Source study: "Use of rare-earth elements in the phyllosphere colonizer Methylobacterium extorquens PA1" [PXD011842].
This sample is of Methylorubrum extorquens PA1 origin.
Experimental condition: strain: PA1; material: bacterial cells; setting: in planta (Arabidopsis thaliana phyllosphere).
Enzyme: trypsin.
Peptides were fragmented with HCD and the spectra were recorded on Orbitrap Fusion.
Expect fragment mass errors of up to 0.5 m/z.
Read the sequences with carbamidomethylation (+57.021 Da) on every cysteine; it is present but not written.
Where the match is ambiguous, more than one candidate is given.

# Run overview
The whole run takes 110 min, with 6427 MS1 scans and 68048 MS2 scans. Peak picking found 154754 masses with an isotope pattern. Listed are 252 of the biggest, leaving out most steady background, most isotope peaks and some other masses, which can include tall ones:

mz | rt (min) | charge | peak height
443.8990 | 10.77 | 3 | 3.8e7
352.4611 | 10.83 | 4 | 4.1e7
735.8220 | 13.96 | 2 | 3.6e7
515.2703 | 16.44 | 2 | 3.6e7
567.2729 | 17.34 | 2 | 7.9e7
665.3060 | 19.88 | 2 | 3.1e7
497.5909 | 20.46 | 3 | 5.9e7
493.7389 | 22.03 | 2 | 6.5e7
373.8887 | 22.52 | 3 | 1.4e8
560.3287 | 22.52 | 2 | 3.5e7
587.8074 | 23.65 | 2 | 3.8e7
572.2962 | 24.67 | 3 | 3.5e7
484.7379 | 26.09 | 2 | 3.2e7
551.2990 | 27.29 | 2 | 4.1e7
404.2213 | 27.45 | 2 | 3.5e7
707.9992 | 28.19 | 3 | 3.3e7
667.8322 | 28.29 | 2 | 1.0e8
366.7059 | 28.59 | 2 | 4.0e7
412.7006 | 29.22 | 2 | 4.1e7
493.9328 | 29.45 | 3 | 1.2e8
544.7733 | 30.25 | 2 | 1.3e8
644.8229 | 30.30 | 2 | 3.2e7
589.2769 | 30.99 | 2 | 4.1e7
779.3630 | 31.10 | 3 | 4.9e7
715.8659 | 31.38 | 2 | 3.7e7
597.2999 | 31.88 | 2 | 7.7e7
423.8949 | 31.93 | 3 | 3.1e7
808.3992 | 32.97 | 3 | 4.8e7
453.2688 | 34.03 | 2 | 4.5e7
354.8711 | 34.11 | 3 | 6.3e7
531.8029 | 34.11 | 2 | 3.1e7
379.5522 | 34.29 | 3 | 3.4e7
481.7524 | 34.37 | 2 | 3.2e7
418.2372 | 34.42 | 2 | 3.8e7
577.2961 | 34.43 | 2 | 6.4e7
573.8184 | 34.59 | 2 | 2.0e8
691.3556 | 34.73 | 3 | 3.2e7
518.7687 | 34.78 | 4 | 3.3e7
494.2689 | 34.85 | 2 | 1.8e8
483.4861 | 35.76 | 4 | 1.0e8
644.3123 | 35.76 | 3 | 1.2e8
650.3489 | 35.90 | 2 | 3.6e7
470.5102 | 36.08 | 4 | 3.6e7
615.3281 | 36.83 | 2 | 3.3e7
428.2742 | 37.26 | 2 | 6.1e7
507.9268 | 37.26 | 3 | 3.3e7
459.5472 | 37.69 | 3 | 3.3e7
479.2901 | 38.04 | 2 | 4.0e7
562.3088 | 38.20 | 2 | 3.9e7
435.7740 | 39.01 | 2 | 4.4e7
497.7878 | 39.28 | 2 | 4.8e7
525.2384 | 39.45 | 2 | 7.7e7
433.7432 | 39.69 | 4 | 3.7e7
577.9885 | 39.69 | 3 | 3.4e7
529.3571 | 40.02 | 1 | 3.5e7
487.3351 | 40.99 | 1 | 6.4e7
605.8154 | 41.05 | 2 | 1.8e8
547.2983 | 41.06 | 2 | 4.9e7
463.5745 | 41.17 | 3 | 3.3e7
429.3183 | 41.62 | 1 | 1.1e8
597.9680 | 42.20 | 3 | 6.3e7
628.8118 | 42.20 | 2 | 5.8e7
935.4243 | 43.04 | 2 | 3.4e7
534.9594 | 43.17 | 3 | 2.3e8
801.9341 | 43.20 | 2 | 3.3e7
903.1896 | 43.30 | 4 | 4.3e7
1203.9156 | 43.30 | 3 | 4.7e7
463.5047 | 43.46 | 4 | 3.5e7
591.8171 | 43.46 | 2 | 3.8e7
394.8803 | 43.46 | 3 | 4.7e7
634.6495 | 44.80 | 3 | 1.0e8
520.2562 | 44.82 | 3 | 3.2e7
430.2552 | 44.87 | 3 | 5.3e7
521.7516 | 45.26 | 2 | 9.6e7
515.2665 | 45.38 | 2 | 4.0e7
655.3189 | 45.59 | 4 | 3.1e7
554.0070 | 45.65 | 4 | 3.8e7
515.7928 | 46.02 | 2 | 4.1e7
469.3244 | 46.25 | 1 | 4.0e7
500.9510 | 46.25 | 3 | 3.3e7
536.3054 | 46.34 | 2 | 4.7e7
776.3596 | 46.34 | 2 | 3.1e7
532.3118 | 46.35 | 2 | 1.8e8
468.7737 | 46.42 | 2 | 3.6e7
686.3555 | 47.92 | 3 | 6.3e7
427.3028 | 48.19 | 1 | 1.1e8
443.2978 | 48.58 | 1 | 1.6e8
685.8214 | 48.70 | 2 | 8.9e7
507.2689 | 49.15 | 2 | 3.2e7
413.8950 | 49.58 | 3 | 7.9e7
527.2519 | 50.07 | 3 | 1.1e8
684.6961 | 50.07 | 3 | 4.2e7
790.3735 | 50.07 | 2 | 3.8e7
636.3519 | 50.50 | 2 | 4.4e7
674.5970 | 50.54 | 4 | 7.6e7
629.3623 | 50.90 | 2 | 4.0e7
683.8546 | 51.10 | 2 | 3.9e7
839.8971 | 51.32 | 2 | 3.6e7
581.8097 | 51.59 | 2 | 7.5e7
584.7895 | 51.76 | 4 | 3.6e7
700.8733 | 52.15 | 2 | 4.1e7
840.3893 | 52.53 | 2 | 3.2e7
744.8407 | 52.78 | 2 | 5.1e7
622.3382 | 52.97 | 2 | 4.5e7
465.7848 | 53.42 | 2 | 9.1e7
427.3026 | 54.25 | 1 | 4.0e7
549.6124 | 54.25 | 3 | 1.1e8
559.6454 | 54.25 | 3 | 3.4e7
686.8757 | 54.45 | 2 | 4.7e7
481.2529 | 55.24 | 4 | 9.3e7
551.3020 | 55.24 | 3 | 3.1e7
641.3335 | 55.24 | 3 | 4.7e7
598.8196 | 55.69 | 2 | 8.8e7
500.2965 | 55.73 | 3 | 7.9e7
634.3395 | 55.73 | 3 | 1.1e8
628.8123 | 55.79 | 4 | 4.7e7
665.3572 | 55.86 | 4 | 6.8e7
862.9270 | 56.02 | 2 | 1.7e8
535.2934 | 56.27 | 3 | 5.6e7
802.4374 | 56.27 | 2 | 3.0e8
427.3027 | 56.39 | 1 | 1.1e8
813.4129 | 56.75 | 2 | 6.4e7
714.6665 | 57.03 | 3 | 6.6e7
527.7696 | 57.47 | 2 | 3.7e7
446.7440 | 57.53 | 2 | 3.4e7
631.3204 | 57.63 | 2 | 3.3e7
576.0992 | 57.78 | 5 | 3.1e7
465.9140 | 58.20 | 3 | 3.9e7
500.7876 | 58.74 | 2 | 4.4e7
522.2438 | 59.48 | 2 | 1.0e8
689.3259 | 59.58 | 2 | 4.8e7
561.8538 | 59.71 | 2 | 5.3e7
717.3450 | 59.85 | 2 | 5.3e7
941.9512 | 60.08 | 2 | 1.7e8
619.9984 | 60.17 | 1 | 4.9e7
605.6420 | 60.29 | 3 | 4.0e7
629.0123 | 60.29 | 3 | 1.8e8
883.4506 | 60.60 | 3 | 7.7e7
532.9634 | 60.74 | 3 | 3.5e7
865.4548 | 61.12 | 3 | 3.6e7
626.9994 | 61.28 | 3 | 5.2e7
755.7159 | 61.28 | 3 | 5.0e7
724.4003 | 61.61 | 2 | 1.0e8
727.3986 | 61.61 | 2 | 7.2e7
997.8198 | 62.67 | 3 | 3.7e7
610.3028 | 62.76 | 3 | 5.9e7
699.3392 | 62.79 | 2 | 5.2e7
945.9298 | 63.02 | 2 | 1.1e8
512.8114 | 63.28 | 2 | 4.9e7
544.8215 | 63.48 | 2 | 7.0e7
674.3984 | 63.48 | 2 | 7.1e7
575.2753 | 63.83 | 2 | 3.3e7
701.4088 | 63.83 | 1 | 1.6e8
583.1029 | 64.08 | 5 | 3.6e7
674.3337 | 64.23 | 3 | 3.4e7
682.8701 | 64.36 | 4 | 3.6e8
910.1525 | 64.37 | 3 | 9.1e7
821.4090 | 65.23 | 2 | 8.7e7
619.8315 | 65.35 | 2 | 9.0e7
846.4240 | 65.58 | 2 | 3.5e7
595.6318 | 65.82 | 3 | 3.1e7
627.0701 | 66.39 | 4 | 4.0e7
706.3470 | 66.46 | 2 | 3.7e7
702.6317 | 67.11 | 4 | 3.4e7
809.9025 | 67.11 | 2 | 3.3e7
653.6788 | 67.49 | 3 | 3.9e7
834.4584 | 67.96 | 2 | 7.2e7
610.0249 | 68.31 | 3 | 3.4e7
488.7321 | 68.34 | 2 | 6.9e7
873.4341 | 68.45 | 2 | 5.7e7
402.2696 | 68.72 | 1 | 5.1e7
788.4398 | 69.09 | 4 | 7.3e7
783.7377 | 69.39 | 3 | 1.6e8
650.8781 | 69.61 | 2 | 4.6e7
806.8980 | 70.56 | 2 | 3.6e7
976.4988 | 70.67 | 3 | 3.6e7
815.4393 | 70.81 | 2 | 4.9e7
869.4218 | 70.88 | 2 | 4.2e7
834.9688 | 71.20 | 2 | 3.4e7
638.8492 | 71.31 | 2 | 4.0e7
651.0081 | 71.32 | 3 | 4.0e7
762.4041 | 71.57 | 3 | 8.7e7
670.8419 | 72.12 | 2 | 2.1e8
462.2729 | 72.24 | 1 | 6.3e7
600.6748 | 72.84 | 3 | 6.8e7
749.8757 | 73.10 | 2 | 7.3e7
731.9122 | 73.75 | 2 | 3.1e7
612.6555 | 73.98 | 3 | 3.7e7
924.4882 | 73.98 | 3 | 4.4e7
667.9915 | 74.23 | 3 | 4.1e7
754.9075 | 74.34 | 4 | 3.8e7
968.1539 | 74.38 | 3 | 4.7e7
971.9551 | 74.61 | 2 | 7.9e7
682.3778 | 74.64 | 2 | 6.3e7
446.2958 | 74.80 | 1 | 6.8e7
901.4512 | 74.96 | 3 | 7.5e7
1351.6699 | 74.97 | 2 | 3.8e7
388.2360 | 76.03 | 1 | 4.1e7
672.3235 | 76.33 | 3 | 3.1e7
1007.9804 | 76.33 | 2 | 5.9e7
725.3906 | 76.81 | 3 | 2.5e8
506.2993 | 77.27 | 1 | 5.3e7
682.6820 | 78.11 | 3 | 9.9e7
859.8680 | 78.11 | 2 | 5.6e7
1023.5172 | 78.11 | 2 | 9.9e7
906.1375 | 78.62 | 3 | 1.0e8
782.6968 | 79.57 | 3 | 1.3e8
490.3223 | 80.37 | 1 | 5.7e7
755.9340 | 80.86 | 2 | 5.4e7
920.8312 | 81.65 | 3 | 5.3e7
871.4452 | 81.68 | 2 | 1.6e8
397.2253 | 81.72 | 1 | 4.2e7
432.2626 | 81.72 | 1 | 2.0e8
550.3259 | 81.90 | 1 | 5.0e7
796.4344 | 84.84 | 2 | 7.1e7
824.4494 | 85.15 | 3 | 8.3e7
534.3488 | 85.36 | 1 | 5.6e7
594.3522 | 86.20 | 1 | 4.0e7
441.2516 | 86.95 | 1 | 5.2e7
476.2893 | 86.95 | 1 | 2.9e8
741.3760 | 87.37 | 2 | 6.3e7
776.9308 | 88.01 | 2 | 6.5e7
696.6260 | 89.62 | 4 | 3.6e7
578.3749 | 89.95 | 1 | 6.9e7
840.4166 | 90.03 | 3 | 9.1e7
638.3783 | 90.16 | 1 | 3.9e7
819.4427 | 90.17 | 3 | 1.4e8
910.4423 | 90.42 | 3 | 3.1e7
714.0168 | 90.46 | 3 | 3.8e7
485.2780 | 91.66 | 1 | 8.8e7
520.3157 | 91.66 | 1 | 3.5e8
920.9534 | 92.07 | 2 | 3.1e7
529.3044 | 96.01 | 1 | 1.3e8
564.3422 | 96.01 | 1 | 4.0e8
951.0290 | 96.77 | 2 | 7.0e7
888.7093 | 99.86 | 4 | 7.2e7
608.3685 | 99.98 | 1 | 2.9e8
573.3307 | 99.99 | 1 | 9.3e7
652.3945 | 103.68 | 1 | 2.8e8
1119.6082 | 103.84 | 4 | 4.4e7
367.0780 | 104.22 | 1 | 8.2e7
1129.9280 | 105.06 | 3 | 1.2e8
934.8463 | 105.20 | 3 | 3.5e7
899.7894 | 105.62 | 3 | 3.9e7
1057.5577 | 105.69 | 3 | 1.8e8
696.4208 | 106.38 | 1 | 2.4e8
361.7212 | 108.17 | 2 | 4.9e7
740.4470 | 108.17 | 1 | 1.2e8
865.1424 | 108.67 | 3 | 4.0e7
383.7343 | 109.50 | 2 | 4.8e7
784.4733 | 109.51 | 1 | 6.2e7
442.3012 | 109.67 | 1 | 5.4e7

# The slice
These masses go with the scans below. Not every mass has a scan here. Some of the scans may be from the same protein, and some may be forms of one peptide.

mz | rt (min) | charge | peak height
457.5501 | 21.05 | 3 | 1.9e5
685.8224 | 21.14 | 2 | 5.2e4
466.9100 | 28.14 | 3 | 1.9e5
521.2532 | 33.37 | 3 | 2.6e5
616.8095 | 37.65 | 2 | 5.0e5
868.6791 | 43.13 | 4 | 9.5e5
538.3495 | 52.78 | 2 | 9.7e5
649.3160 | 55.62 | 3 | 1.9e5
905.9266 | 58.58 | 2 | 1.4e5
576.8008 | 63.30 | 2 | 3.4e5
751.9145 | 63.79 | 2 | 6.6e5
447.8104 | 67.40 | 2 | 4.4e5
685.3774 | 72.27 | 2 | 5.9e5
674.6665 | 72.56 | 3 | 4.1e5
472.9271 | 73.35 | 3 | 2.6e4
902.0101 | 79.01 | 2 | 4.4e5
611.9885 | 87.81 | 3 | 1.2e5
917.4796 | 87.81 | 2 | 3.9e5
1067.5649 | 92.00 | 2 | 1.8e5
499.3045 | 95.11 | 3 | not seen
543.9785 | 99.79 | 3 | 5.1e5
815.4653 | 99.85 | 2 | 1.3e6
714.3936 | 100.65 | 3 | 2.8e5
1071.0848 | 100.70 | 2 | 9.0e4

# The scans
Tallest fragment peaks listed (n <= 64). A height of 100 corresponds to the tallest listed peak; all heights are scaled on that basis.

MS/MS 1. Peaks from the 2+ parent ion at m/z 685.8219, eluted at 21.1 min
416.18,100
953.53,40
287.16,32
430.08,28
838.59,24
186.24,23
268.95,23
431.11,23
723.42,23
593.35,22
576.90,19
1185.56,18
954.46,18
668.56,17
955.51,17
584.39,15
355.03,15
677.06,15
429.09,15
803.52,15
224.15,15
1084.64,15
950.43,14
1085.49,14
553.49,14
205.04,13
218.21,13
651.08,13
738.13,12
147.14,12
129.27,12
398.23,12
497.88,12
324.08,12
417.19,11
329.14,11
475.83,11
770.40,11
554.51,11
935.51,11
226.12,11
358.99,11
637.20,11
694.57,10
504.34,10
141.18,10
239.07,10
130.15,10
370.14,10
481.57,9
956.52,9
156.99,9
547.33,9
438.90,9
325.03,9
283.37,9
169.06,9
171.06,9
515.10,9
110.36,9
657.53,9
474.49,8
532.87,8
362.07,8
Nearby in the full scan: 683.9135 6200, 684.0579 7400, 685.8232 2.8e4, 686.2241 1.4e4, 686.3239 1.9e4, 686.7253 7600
Ions assigned:
- 147.14: y1 +K
- 218.21: y2 +A
- 416.18: y4 +PT
- 553.49: y5 +H
- 723.42: y7 +GL
- 838.59: y8 +D
- 953.53: y9 +D
- 1084.64: y10 +M
- 1185.56: y11 +T
- 593.35: y11^2+
- 186.24: b2 +AN
- 287.16: b3 +T
- 129.27: y1-H2O
- 398.23: y4-H2O
- 935.51: y9-H2O
- 169.06: b2-NH3
- 677.06: precursor-H2O^2+
- 417.19: y4 13C
- 954.46: y9 13C
Peptide candidates:
* ANTMDDGLHPTAK, probability 0.99
Protein: Putative acyl-CoA thioesterase (TesA-like) (TK0001_1483, A0A2N9AL51, Methylorubrum extorquens)

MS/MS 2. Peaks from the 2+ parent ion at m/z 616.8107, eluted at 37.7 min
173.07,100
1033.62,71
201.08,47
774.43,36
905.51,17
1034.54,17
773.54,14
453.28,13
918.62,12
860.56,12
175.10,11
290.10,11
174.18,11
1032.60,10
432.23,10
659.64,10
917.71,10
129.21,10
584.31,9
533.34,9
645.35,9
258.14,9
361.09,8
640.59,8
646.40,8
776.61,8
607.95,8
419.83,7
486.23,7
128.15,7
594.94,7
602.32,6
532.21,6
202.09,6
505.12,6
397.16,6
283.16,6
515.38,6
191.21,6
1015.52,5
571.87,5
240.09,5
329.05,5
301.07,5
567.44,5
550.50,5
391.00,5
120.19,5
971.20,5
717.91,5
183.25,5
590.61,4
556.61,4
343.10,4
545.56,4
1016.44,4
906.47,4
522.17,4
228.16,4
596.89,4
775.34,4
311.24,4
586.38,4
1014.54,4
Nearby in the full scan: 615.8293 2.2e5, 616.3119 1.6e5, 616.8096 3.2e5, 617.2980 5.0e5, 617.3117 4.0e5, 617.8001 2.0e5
Ions assigned:
- 175.10: y1 +R
- 290.10: y2 +D
- 532.21: y4 +LE
- 645.35: y5 +L
- 773.54: y7 +GA
- 860.56: y8 +S
- 917.71: y9 +G
- 1032.60: y10 +D
- 567.44: y11^2+ +T
- 201.08: b2 +VT
- 515.38: y4-NH3
- 1014.54: y10-H2O
- 1015.52: y10-NH3
- 183.25: b2-H2O
- 173.07: a2
- 432.23: a5
- 607.95: precursor-H2O^2+
- 1016.44: y10-NH3 13C
Peptide candidates:
* VTDGSGALLEDR, probability 0.99
Protein: Acetate kinase (ackA, A0A2N9AYI8, Methylorubrum extorquens)

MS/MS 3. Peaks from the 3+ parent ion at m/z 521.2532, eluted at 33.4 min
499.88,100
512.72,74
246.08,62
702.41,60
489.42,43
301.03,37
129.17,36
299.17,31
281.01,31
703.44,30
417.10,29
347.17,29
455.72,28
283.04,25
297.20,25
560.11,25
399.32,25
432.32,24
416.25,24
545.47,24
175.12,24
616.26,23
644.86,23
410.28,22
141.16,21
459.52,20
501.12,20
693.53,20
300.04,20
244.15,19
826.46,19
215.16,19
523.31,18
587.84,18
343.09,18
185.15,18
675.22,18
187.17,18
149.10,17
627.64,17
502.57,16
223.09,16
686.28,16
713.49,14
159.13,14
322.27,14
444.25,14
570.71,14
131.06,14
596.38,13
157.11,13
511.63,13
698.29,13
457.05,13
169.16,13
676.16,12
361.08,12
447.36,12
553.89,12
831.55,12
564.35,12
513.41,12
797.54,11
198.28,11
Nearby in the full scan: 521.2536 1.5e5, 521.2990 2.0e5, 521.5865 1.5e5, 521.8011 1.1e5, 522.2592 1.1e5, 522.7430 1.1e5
Ions assigned:
- 175.12: y1 +R
- 361.08: y3 +DA
- 432.32: y4 +A
- 545.47: y5 +L
- 616.26: y6 +A
- 831.55: y8 +KS
- 416.25: y8^2+
- 523.31: y10^2+ +DV
- 587.84: y11^2+ +E
- 644.86: y12^2+ +N
- 702.41: y13^2+ +D
- 159.13: b2 +GT
- 157.11: y1-H2O
- 141.16: b2-H2O
- 131.06: a2
- 246.08: y2 or a3
Peptide candidates:
* GTDNEDVKSALADAR, probability 0.99
Protein: histidine kinase (KEC54_25990, A0AAX3WGK8, Methylorubrum extorquens)

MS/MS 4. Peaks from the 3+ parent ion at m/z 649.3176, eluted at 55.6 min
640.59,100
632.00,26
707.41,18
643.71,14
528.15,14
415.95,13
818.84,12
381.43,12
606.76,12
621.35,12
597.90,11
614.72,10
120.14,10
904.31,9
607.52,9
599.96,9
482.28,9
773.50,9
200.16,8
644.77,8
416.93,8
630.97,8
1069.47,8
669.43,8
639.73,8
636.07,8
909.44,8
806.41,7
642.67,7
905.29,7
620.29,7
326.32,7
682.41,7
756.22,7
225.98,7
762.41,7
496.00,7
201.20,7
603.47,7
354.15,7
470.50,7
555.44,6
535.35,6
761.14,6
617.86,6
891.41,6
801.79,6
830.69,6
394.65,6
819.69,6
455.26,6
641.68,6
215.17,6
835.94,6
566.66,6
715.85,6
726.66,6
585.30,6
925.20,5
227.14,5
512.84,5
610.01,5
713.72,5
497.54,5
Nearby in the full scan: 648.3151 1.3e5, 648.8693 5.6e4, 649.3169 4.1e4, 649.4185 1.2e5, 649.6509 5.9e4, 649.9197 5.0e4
Ions assigned:
- 762.41: y6
- 909.44: y7 +F
- 455.26: y7^2+
- 1069.47: y8 +C
- 535.35: y8^2+
- 620.29: y10^2+ +VA
- 482.28: b4
- 707.41: b6 +PQ
- 806.41: b7 +V
- 528.15: y4-H2O
- 891.41: y7-H2O
- 643.71: precursor-H2O^3+
- 120.14: imm(F)
Peptide candidates:
* RPDLPQVACFDTSFHR, probability 0.90
Protein: Acetate kinase (ackA, A0A2N9AYI8, Methylorubrum extorquens)

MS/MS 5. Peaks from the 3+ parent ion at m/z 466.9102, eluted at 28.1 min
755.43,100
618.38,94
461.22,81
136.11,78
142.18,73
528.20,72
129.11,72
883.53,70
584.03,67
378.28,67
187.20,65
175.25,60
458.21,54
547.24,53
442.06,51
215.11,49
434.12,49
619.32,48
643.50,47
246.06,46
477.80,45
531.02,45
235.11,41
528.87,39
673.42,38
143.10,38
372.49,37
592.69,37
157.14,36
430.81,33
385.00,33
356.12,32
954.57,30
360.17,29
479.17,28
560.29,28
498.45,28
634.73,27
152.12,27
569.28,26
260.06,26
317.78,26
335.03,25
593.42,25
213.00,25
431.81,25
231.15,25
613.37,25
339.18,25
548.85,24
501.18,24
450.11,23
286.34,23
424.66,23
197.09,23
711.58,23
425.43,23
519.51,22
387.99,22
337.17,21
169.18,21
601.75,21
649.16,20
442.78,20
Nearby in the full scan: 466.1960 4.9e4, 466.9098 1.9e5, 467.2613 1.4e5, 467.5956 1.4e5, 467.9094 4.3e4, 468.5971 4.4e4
Ions assigned:
- 175.25: y1 +R
- 335.03: y2 +C
- 434.12: y3 +V
- 547.24: y4 +L
- 618.38: y5 +A
- 755.43: y6 +H
- 378.28: y6^2+
- 883.53: y8 +GA
- 954.57: y9 +A
- 477.80: y9^2+
- 528.20: y10^2+ +T
- 592.69: y11^2+ +E
- 643.50: y12^2+ +T
- 215.11: b2 +LT
- 157.14: y1-H2O
- 519.51: y10-H2O^2+
- 197.09: b2-H2O
- 187.20: a2
- 461.22: precursor-H2O^3+
- 619.32: y5 13C
Peptide candidates:
* LTETAGAHALVCR, probability 0.99
Protein: histidine kinase (KEC54_25990, A0AAX3WGK8, Methylorubrum extorquens)

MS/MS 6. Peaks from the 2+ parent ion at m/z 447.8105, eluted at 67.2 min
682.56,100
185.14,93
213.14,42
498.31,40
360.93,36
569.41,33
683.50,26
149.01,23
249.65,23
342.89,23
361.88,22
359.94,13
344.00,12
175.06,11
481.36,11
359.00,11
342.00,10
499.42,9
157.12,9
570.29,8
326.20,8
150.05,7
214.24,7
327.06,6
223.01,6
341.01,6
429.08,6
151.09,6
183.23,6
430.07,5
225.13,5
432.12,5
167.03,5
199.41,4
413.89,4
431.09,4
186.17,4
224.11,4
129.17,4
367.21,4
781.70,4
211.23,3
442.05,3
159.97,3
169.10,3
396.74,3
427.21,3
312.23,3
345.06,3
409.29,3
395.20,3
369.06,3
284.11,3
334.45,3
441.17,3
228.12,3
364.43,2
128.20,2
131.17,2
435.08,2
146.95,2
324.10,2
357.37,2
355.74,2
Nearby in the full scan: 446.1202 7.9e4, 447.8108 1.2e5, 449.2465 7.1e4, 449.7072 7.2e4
Ions assigned:
- 175.06: y1 +R
- 498.31: y4 +PIL
- 249.65: y4^2+
- 569.41: y5 +A
- 682.56: y6 +L
- 342.00: y6^2+
- 213.14: b2 +LV
- 326.20: b3 +L
- 157.12: y1-H2O
- 481.36: y4-NH3
- 185.14: a2
- 499.42: y4 13C
- 570.29: y5 13C
- 683.50: y6 13C
Peptide candidates:
* LVLAPILR, probability 0.99
Protein: Uracil phosphoribosyltransferase (upp, A0A1S1P807, Methylorubrum extorquens)

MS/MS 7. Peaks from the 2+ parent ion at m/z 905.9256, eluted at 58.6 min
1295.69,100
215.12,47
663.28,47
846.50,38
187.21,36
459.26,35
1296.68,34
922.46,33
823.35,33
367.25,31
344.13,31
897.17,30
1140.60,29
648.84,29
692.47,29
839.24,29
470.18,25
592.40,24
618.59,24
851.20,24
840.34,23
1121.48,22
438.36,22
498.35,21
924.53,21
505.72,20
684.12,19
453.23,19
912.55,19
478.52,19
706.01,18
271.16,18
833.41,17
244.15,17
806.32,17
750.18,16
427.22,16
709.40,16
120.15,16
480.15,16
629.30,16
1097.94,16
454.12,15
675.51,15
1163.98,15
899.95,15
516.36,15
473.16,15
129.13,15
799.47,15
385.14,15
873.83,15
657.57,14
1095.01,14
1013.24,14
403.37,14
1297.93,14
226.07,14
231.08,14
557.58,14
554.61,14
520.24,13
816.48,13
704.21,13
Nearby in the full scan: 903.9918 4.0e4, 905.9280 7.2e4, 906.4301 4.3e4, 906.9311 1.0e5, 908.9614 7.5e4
Ions assigned:
- 592.40: y5
- 663.28: y6 +A
- 823.35: y7 +C
- 922.46: y8 +V
- 1295.69: y11 +PYL
- 684.12: y12^2+ +A
- 215.12: b2 +TI
- 344.13: b3 +E
- 516.36: b5 +TA
- 806.32: y7-NH3
- 846.50: y15-H2O^2+
- 427.22: b4-H2O
- 498.35: b5-H2O
- 187.21: a2
- 897.17: precursor-H2O^2+
- 1296.68: y11 13C
Peptide candidates:
* TIETAPYLVCACGAER, probability 0.99
Protein: Chemotaxis protein CheW (KEC54_15880, A0AAX3W991, Methylorubrum extorquens)

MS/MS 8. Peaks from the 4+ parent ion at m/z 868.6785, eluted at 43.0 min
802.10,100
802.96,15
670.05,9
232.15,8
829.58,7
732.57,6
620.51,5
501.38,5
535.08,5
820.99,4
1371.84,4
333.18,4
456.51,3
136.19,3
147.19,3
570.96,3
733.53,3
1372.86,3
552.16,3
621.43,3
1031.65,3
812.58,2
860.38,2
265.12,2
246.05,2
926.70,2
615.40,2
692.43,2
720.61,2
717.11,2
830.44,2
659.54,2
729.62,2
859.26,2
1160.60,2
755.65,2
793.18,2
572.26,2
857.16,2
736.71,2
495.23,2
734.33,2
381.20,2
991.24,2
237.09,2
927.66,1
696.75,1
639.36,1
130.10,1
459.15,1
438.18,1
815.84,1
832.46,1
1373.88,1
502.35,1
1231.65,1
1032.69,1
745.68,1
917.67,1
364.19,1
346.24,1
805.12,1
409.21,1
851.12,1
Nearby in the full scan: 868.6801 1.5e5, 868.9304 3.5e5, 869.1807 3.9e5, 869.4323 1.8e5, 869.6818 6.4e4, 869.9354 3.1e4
Ions assigned: no ion series assigned
Peptide candidates: not identified

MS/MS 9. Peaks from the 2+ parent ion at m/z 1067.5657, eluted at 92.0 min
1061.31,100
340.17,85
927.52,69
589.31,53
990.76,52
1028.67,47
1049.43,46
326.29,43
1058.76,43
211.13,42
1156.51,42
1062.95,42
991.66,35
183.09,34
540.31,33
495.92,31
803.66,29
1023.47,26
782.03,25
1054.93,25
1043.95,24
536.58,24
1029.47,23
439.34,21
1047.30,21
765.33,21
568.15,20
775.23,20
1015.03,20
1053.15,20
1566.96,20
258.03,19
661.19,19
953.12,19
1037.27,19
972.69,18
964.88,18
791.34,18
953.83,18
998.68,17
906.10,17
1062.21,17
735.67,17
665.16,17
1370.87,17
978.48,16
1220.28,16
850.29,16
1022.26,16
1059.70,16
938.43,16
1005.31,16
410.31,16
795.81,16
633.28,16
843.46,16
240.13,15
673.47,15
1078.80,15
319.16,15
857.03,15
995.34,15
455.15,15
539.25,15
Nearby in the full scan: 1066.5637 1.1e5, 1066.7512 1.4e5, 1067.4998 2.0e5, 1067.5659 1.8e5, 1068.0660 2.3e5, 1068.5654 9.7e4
Ions assigned:
- 589.31: y5
- 927.52: y8 +PIQ
- 1028.67: y9 +T
- 1156.51: y10 +Q
- 1370.87: y12 +TI
- 735.67: y13^2+ +V
- 1566.96: y14 +P
- 953.83: y17^2+ +PLE
- 326.29: b3 +DLP
- 439.34: b4 +L
- 978.48: b9
- 211.13: b2-H2O
- 1058.76: precursor-H2O^2+
Peptide candidates:
* DLPLEPVTIQTPIQPMEGR, probability 0.99
Protein: Uracil phosphoribosyltransferase (upp, A0A1S1P807, Methylorubrum extorquens)

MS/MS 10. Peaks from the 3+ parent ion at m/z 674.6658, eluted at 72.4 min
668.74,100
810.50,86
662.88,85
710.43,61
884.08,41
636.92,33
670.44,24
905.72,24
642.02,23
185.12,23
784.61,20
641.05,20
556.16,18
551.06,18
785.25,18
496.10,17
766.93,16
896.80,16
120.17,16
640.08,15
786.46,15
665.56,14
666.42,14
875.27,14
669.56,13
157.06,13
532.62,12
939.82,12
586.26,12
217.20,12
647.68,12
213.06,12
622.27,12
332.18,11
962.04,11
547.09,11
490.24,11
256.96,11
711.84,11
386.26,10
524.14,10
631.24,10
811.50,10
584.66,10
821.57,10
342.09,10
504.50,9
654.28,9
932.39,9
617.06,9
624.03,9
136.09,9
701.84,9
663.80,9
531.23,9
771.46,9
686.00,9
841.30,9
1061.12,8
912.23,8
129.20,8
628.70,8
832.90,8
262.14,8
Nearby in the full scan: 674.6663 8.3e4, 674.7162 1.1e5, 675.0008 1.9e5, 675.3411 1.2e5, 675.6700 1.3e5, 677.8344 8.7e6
Ions assigned:
- 386.26: y3 +PNR
- 531.23: y9^2+
- 636.92: y11^2+ +PN
- 710.43: y12^2+ +F
- 766.93: y13^2+ +I
- 810.50: y14^2+ +S
- 884.08: y15^2+ +F
- 932.39: y16^2+ +P
- 622.27: y16^3+
- 490.24: b5
- 157.06: y1-H2O
- 654.28: y5-NH3
- 875.27: y7 or y15-H2O^2+
- 668.74: precursor-H2O^3+
- 120.17: imm(F)
Peptide candidates:
* ASPFSIFPNDAFGREPNR, probability 0.99
Protein: Glucose-6-phosphate 1-dehydrogenase (zwf, A0AAX3WGV1, Methylorubrum extorquens)

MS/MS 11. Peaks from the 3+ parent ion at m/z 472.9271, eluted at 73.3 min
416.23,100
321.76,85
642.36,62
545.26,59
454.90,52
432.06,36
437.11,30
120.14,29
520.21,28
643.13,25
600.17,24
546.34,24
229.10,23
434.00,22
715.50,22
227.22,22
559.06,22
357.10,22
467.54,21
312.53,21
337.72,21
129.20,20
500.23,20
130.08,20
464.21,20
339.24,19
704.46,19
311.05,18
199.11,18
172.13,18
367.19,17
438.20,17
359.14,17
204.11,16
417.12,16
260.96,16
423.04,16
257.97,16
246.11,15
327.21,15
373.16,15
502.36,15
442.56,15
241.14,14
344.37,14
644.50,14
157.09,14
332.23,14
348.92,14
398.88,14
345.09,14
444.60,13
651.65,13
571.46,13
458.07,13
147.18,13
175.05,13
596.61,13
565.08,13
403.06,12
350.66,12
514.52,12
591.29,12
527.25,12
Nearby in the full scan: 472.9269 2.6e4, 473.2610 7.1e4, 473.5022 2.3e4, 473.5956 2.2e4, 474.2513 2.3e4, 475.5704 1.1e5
Ions assigned:
- 175.05: y1 +R
- 246.11: y2 +A
- 359.14: y3 +I
- 416.23: y4 +G
- 545.26: y5 +E
- 642.36: y6 +P
- 321.76: y6^2+
- 357.10: y7^2+ +A
- 520.21: b4
- 704.46: b6 +LA
- 437.11: b8^2+ +AP
- 229.10: b2-H2O or y2-NH3
- 417.12: y4 13C
- 546.34: y5 13C
Peptide candidates:
* FVCLLAAPEGIAR, probability 0.99
Protein: Uracil phosphoribosyltransferase (upp, A0A1S1P807, Methylorubrum extorquens)

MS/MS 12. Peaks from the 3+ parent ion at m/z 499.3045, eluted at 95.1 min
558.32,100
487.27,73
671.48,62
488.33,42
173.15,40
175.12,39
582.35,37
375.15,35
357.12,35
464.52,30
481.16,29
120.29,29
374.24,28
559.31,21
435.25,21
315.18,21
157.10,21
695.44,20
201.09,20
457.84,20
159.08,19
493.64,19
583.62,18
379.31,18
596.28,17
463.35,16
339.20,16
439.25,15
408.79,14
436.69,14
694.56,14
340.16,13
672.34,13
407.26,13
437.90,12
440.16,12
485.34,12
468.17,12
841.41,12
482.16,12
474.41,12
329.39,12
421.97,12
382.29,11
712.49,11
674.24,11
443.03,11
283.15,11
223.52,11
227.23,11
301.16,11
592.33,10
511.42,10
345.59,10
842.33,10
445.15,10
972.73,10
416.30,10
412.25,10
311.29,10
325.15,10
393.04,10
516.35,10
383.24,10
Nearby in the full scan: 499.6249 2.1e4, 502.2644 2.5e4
Ions assigned:
- 175.12: y1 +R
- 374.24: y3 +QA
- 487.27: y4 +L
- 558.32: y5 +A
- 671.48: y6 +L
- 393.04: y7^2+ +L
- 315.18: b3 +NSL
- 485.34: b5 +AV
- 712.49: b8 +VAG
- 357.12: b8^2+
- 157.10: y1-H2O
- 493.64: precursor-H2O^3+
- 559.31: y5 13C
- 672.34: y6 13C
Peptide candidates:
* NSLAVVAGLLALQAR, probability 0.99
Protein: histidine kinase (KEC54_25990, A0AAX3WGK8, Methylorubrum extorquens)

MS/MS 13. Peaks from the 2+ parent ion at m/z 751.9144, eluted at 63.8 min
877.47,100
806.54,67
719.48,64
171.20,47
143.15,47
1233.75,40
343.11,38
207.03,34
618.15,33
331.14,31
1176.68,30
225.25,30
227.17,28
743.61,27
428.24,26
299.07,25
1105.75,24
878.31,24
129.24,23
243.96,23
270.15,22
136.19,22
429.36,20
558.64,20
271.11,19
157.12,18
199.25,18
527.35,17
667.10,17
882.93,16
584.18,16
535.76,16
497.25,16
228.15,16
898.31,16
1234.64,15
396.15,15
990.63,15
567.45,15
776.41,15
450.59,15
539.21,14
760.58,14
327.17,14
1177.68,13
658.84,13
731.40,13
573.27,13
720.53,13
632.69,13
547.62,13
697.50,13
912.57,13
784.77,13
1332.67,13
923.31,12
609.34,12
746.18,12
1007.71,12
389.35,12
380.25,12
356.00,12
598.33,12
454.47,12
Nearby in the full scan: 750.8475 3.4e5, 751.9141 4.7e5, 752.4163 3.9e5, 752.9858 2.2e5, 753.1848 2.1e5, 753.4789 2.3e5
Ions assigned:
- 331.14: y3 +ALK
- 719.48: y7
- 806.54: y8 +S
- 877.47: y9 +A
- 990.63: y10 +L
- 1105.75: y11 +D
- 1176.68: y12 +A
- 1233.75: y13 +G
- 1332.67: y14 +V
- 667.10: y14^2+
- 171.20: b2 +AV
- 270.15: b3 +V
- 327.17: b4 +G
- 697.50: b8
- 129.24: y1-H2O
- 380.25: b5-H2O
- 143.15: a2
- 598.33: a7
- 136.19: imm(Y)
- 720.53: y7 13C
- 878.31: y9 13C
- 1177.68: y12 13C
- 1234.64: y13 13C
Peptide candidates:
* AVVGADLASPAGYALK, probability 0.99
Protein: histidine kinase (KEC54_25990, A0AAX3WGK8, Methylorubrum extorquens)

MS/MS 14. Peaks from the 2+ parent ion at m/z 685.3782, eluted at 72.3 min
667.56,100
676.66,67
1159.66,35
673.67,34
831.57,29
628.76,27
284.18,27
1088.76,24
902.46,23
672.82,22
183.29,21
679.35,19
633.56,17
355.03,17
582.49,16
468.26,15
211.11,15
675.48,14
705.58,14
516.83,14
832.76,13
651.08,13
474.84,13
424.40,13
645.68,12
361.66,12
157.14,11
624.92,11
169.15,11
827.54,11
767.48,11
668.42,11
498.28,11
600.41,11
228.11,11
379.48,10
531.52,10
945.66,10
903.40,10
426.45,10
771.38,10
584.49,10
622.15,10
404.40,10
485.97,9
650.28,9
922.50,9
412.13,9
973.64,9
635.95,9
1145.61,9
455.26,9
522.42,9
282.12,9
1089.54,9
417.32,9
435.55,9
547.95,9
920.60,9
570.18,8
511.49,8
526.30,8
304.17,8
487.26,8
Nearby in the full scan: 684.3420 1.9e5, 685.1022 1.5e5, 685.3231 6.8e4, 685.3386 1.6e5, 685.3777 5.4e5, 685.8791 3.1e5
Ions assigned:
- 304.17: y2 +ER
- 417.32: y3 +L
- 831.57: y7
- 902.46: y8 +A
- 973.64: y9 +A
- 487.26: y9^2+
- 1088.76: y10 +D
- 1159.66: y11 +A
- 211.11: b2 +LP
- 282.12: b3 +A
- 468.26: b5 +DA
- 157.14: y1-H2O
- 498.28: y4-H2O
- 183.29: a2
- 676.66: precursor-H2O^2+
- 832.76: y7 13C
- 903.40: y8 13C
Peptide candidates:
* LPADAAFPAVLER, probability 0.99
Protein: Putative acyl-CoA thioesterase (TesA-like) (TK0001_1483, A0A2N9AL51, Methylorubrum extorquens)

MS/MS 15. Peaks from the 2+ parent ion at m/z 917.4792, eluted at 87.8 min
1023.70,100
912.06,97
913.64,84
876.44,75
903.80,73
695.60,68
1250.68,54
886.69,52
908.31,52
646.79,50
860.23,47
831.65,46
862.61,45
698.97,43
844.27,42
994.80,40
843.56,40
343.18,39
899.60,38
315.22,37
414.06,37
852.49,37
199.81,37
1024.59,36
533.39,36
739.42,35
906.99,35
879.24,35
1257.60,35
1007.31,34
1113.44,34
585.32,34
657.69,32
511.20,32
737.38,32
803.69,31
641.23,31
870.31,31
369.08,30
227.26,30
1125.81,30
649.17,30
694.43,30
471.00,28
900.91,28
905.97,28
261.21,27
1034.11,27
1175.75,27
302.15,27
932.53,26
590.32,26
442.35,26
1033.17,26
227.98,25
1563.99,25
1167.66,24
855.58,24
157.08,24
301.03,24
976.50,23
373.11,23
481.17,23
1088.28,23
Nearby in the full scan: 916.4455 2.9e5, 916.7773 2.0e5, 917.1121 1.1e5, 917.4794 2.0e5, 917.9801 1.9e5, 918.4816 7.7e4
Ions assigned:
- 876.44: y7
- 1023.70: y8 +F
- 1250.68: y11 +GAV
- 414.06: b4
- 641.23: b7 +AVG
- 1175.75: y10-H2O
- 694.43: b8-H2O
- 1167.66: b12-NH3
- 157.08: a2 or y1-H2O
- 908.31: precursor-H2O^2+
- 1024.59: y8 13C
Peptide candidates:
* AINDAVGAVFPESQIFR, probability 0.90
Protein: Glucose-6-phosphate 1-dehydrogenase (zwf, A0AAX3WGV1, Methylorubrum extorquens)

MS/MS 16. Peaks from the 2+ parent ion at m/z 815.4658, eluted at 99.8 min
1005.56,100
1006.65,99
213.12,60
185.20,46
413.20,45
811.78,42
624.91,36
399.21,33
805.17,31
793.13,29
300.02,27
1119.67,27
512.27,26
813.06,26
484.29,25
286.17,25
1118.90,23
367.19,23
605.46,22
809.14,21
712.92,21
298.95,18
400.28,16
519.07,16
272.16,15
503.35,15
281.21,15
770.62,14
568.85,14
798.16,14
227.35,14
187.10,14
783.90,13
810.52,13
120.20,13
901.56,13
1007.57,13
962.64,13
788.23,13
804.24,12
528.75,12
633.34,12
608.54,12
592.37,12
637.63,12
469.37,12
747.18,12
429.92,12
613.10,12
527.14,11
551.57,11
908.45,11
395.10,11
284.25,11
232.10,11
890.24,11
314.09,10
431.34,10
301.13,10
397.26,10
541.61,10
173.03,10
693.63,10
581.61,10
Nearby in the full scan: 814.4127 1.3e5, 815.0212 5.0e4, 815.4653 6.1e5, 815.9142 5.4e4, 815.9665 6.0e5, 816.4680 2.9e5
Ions assigned:
- 232.10: y2 +GR
- 1005.56: y9
- 503.35: y9^2+
- 213.12: b2 +IV
- 399.21: b4 +EG
- 512.27: b5 +I
- 185.20: a2
- 314.09: a3
- 484.29: a5
- 908.45: y8 or b9
- 120.20: imm(F)
Peptide candidates:
* IVEGILPSVETFLGR, probability 0.99
Protein: Putative acyl-CoA thioesterase (TesA-like) (TK0001_1483, A0A2N9AL51, Methylorubrum extorquens)

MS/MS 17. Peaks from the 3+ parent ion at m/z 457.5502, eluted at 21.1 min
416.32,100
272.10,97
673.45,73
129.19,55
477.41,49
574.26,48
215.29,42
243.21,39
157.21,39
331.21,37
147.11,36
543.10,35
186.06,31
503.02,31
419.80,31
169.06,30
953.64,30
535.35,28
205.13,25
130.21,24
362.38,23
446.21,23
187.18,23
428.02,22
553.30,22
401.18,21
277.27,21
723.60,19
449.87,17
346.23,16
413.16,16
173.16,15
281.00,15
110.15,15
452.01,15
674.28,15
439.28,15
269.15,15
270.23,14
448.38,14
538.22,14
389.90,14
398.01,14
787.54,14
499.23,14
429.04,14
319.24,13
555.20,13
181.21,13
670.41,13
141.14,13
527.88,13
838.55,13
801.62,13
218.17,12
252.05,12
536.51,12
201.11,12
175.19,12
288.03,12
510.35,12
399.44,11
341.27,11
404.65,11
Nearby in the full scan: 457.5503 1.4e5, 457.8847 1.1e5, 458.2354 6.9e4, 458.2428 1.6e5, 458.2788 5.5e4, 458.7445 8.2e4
Same neutral mass as scan 1, at another charge and at about the same time. Recurring here: scan 1's b2, y1, y2, y4, y5 and y8.
Ions assigned:
- 147.11: y1 +K
- 218.17: y2 +A
- 319.24: y3 +T
- 416.32: y4 +P
- 553.30: y5 +H
- 277.27: y5^2+
- 838.55: y8 +DGL
- 419.80: y8^2+
- 477.41: y9^2+ +D
- 543.10: y10^2+ +M
- 186.06: b2 +AN
- 129.19: y1-H2O
- 201.11: y2-NH3
- 169.06: b2-NH3
- 269.15: b3-H2O
- 362.38: y7^2+ or y10^3+
- 110.15: imm(H)
Peptide candidates:
* ANTMDDGLHPTAK, probability 0.99
Protein: Putative acyl-CoA thioesterase (TesA-like) (TK0001_1483, A0A2N9AL51, Methylorubrum extorquens)

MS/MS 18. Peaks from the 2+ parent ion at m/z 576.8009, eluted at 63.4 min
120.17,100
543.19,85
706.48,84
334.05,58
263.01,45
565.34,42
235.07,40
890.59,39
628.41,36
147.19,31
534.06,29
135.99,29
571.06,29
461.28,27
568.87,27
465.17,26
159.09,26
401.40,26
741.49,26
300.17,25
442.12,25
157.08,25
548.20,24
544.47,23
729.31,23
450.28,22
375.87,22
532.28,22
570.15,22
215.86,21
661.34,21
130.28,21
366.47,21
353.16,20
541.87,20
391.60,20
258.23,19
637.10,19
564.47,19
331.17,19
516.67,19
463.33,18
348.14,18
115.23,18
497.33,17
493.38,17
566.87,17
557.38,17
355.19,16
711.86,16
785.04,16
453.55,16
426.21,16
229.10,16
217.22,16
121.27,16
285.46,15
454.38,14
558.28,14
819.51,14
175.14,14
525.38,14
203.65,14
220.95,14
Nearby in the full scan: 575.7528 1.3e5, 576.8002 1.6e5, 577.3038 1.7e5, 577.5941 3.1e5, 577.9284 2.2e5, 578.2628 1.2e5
Ions assigned:
- 147.19: y1 +K
- 331.17: y3 +LA
- 543.19: y5 +PD
- 706.48: y6 +Y
- 819.51: y7 +I
- 890.59: y8 +A
- 263.01: b2 +FD
- 334.05: b3 +A
- 235.07: a2
- 135.99: imm(Y)
Peptide candidates:
* FDAIYPDLAK, probability 0.99
Protein: Putative acyl-CoA thioesterase (TesA-like) (TK0001_1483, A0A2N9AL51, Methylorubrum extorquens)

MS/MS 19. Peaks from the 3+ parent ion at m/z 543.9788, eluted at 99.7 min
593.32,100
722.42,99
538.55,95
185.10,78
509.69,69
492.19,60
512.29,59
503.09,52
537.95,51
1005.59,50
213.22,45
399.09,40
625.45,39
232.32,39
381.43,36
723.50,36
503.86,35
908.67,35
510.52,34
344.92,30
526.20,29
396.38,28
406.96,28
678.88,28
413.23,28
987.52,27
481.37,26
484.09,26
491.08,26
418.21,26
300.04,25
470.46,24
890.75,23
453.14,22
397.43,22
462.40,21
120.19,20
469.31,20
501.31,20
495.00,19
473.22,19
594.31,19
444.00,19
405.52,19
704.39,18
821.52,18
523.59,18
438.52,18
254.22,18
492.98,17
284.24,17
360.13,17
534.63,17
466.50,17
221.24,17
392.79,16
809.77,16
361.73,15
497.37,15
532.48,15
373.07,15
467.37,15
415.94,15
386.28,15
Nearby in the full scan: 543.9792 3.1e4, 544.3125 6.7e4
The same neutral mass as scan 16, at another charge and at about the same time. The peaks in common include scan 16's b2, b4, b5, y2, y9 and y9^2+.
Ions assigned:
- 232.32: y2 +GR
- 492.19: y4 +FL
- 593.32: y5 +T
- 722.42: y6 +E
- 821.52: y7 +V
- 1005.59: y9 +PS
- 503.09: y9^2+
- 213.22: b2 +IV
- 399.09: b4 +EG
- 512.29: b5 +I
- 625.45: b6 +L
- 405.52: b8^2+ +PS
- 396.38: b8-H2O^2+
- 185.10: a2
- 361.73: b7^2+ or y6^2+
- 704.39: y6-H2O or b7-H2O
- 908.67: b9 or y8
- 537.95: precursor-H2O^3+
- 120.19: imm(F)
- 594.31: y5 13C
- 723.50: y6 13C
Peptide candidates:
* IVEGILPSVETFLGR, probability 0.99
Protein: Putative acyl-CoA thioesterase (TesA-like) (TK0001_1483, A0A2N9AL51, Methylorubrum extorquens)

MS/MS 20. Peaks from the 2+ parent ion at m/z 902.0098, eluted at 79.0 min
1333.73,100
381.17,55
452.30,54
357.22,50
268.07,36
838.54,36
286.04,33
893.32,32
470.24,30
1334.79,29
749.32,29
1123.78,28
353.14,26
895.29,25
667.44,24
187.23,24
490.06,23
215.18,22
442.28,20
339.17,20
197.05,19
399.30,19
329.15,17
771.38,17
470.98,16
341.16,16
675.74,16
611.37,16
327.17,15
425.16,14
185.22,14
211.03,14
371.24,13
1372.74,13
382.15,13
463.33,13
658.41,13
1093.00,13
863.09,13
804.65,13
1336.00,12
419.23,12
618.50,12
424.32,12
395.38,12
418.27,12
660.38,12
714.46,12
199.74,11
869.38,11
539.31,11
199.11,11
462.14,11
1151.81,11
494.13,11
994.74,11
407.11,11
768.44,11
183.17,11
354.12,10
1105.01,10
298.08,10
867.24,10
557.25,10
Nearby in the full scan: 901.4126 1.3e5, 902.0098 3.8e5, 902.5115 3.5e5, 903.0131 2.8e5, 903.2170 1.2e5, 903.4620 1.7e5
Ions assigned:
- 418.27: y4
- 618.50: y6 +SL
- 1123.78: y11
- 1333.73: y13 +PL
- 667.44: y13^2+
- 185.22: b2 +LA
- 286.04: b3 +T
- 399.30: b4 +L
- 470.24: b5 +A
- 329.15: y3-H2O
- 268.07: b3-H2O
- 381.17: b4-H2O
- 452.30: b5-H2O
- 749.32: b8-H2O
- 371.24: a4
- 442.28: a5
- 539.31: a6
- 893.32: precursor-H2O^2+
- 382.15: b4-H2O 13C
- 1334.79: y13 13C
Peptide candidates:
* LATLAPLSDTTTSLASLK, probability 0.90
Protein: Phosphomannomutase (KEC54_04665, A0AAX3WJV9, Methylorubrum extorquens)

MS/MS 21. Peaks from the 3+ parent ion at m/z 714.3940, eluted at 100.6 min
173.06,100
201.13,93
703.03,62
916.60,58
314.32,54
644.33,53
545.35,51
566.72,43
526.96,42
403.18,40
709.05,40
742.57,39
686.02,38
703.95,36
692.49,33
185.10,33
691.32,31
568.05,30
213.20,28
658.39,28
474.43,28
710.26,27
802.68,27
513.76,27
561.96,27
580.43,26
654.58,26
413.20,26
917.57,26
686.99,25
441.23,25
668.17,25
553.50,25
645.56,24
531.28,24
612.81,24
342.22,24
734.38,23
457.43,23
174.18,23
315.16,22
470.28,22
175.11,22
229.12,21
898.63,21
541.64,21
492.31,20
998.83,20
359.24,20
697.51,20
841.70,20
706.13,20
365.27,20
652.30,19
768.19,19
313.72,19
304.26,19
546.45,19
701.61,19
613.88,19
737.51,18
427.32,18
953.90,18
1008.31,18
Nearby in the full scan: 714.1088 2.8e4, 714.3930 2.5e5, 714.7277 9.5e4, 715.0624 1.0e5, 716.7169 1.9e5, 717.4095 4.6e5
Ions assigned:
- 304.26: y2 +ER
- 403.18: y3 +V
- 474.43: y4 +A
- 545.35: y5 +A
- 644.33: y6 +V
- 802.68: y8 +SA
- 916.60: y9 +N
- 580.43: y12^2+ +ATA
- 201.13: b2 +TV
- 314.32: b3 +L
- 413.20: b4 +V
- 697.51: y7-H2O
- 898.63: y9-H2O
- 173.06: a2
- 546.45: y5 13C
- 917.57: y9 13C
Peptide candidates:
* TVLVLDPMLATANSAVAAVER, probability 0.99
Protein: Uracil phosphoribosyltransferase (upp, A0A1S1P807, Methylorubrum extorquens)

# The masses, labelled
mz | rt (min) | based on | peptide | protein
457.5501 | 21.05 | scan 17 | ANTMDDGLHPTAK | Putative acyl-CoA thioesterase (TesA-like) (A0A2N9AL51)
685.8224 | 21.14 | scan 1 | ANTMDDGLHPTAK | Putative acyl-CoA thioesterase (TesA-like) (A0A2N9AL51)
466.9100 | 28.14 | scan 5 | LTETAGAHALVCR | histidine kinase (A0AAX3WGK8)
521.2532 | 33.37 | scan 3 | GTDNEDVKSALADAR | histidine kinase (A0AAX3WGK8)
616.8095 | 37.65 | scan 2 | VTDGSGALLEDR | ackA
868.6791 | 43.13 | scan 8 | unknown | -
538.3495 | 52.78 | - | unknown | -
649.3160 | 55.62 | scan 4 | RPDLPQVACFDTSFHR | ackA
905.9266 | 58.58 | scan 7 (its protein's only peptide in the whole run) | TIETAPYLVCACGAER | Chemotaxis protein CheW (A0AAX3W991) (rests on one peptide)
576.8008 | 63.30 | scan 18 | FDAIYPDLAK | Putative acyl-CoA thioesterase (TesA-like) (A0A2N9AL51)
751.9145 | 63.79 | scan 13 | AVVGADLASPAGYALK | histidine kinase (A0AAX3WGK8)
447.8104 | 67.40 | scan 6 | LVLAPILR | upp
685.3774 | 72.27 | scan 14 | LPADAAFPAVLER | Putative acyl-CoA thioesterase (TesA-like) (A0A2N9AL51)
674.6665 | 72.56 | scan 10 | ASPFSIFPNDAFGREPNR | zwf
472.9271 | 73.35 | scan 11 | FVCLLAAPEGIAR | upp
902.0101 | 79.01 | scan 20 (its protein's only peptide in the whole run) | LATLAPLSDTTTSLASLK | Phosphomannomutase (A0AAX3WJV9) (rests on one peptide)
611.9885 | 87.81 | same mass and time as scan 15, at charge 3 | AINDAVGAVFPESQIFR | zwf
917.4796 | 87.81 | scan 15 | AINDAVGAVFPESQIFR | zwf
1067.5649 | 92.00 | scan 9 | DLPLEPVTIQTPIQPMEGR | upp
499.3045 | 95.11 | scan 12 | NSLAVVAGLLALQAR | histidine kinase (A0AAX3WGK8)
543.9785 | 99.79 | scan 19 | IVEGILPSVETFLGR | Putative acyl-CoA thioesterase (TesA-like) (A0A2N9AL51)
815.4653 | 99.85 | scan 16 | IVEGILPSVETFLGR | Putative acyl-CoA thioesterase (TesA-like) (A0A2N9AL51)
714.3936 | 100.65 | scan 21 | TVLVLDPMLATANSAVAAVER | upp
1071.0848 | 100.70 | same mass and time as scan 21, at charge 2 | TVLVLDPMLATANSAVAAVER | upp

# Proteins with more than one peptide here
- Scans 1, 14, 16, 17, 18 and 19: 4 peptides of Putative acyl-CoA thioesterase (TesA-like) (TK0001_1483, A0A2N9AL51, Methylorubrum extorquens). These scans cover residues 42-54, 148-157, 176-188 and 193-207 of its 216 residues.
- Scans 2 and 4: 2 peptides of Acetate kinase (ackA, A0A2N9AYI8, Methylorubrum extorquens). These scans cover residues 46-57 and 140-155 of its 400 residues.
- Scans 3, 5, 12 and 13: 4 peptides of histidine kinase (KEC54_25990, A0AAX3WGK8, Methylorubrum extorquens). These scans cover residues 80-95, 198-227 and 262-274 of its 381 residues.
- Scans 6, 9, 11 and 21: 4 peptides of Uracil phosphoribosyltransferase (upp, A0A1S1P807, Methylorubrum extorquens). These scans cover residues 54-72, 79-86, 133-153 and 164-176 of its 216 residues.
- Scans 10 and 15: 2 peptides of Glucose-6-phosphate 1-dehydrogenase (zwf, A0AAX3WGV1, Methylorubrum extorquens). These scans cover residues 160-176 and 356-373 of its 492 residues.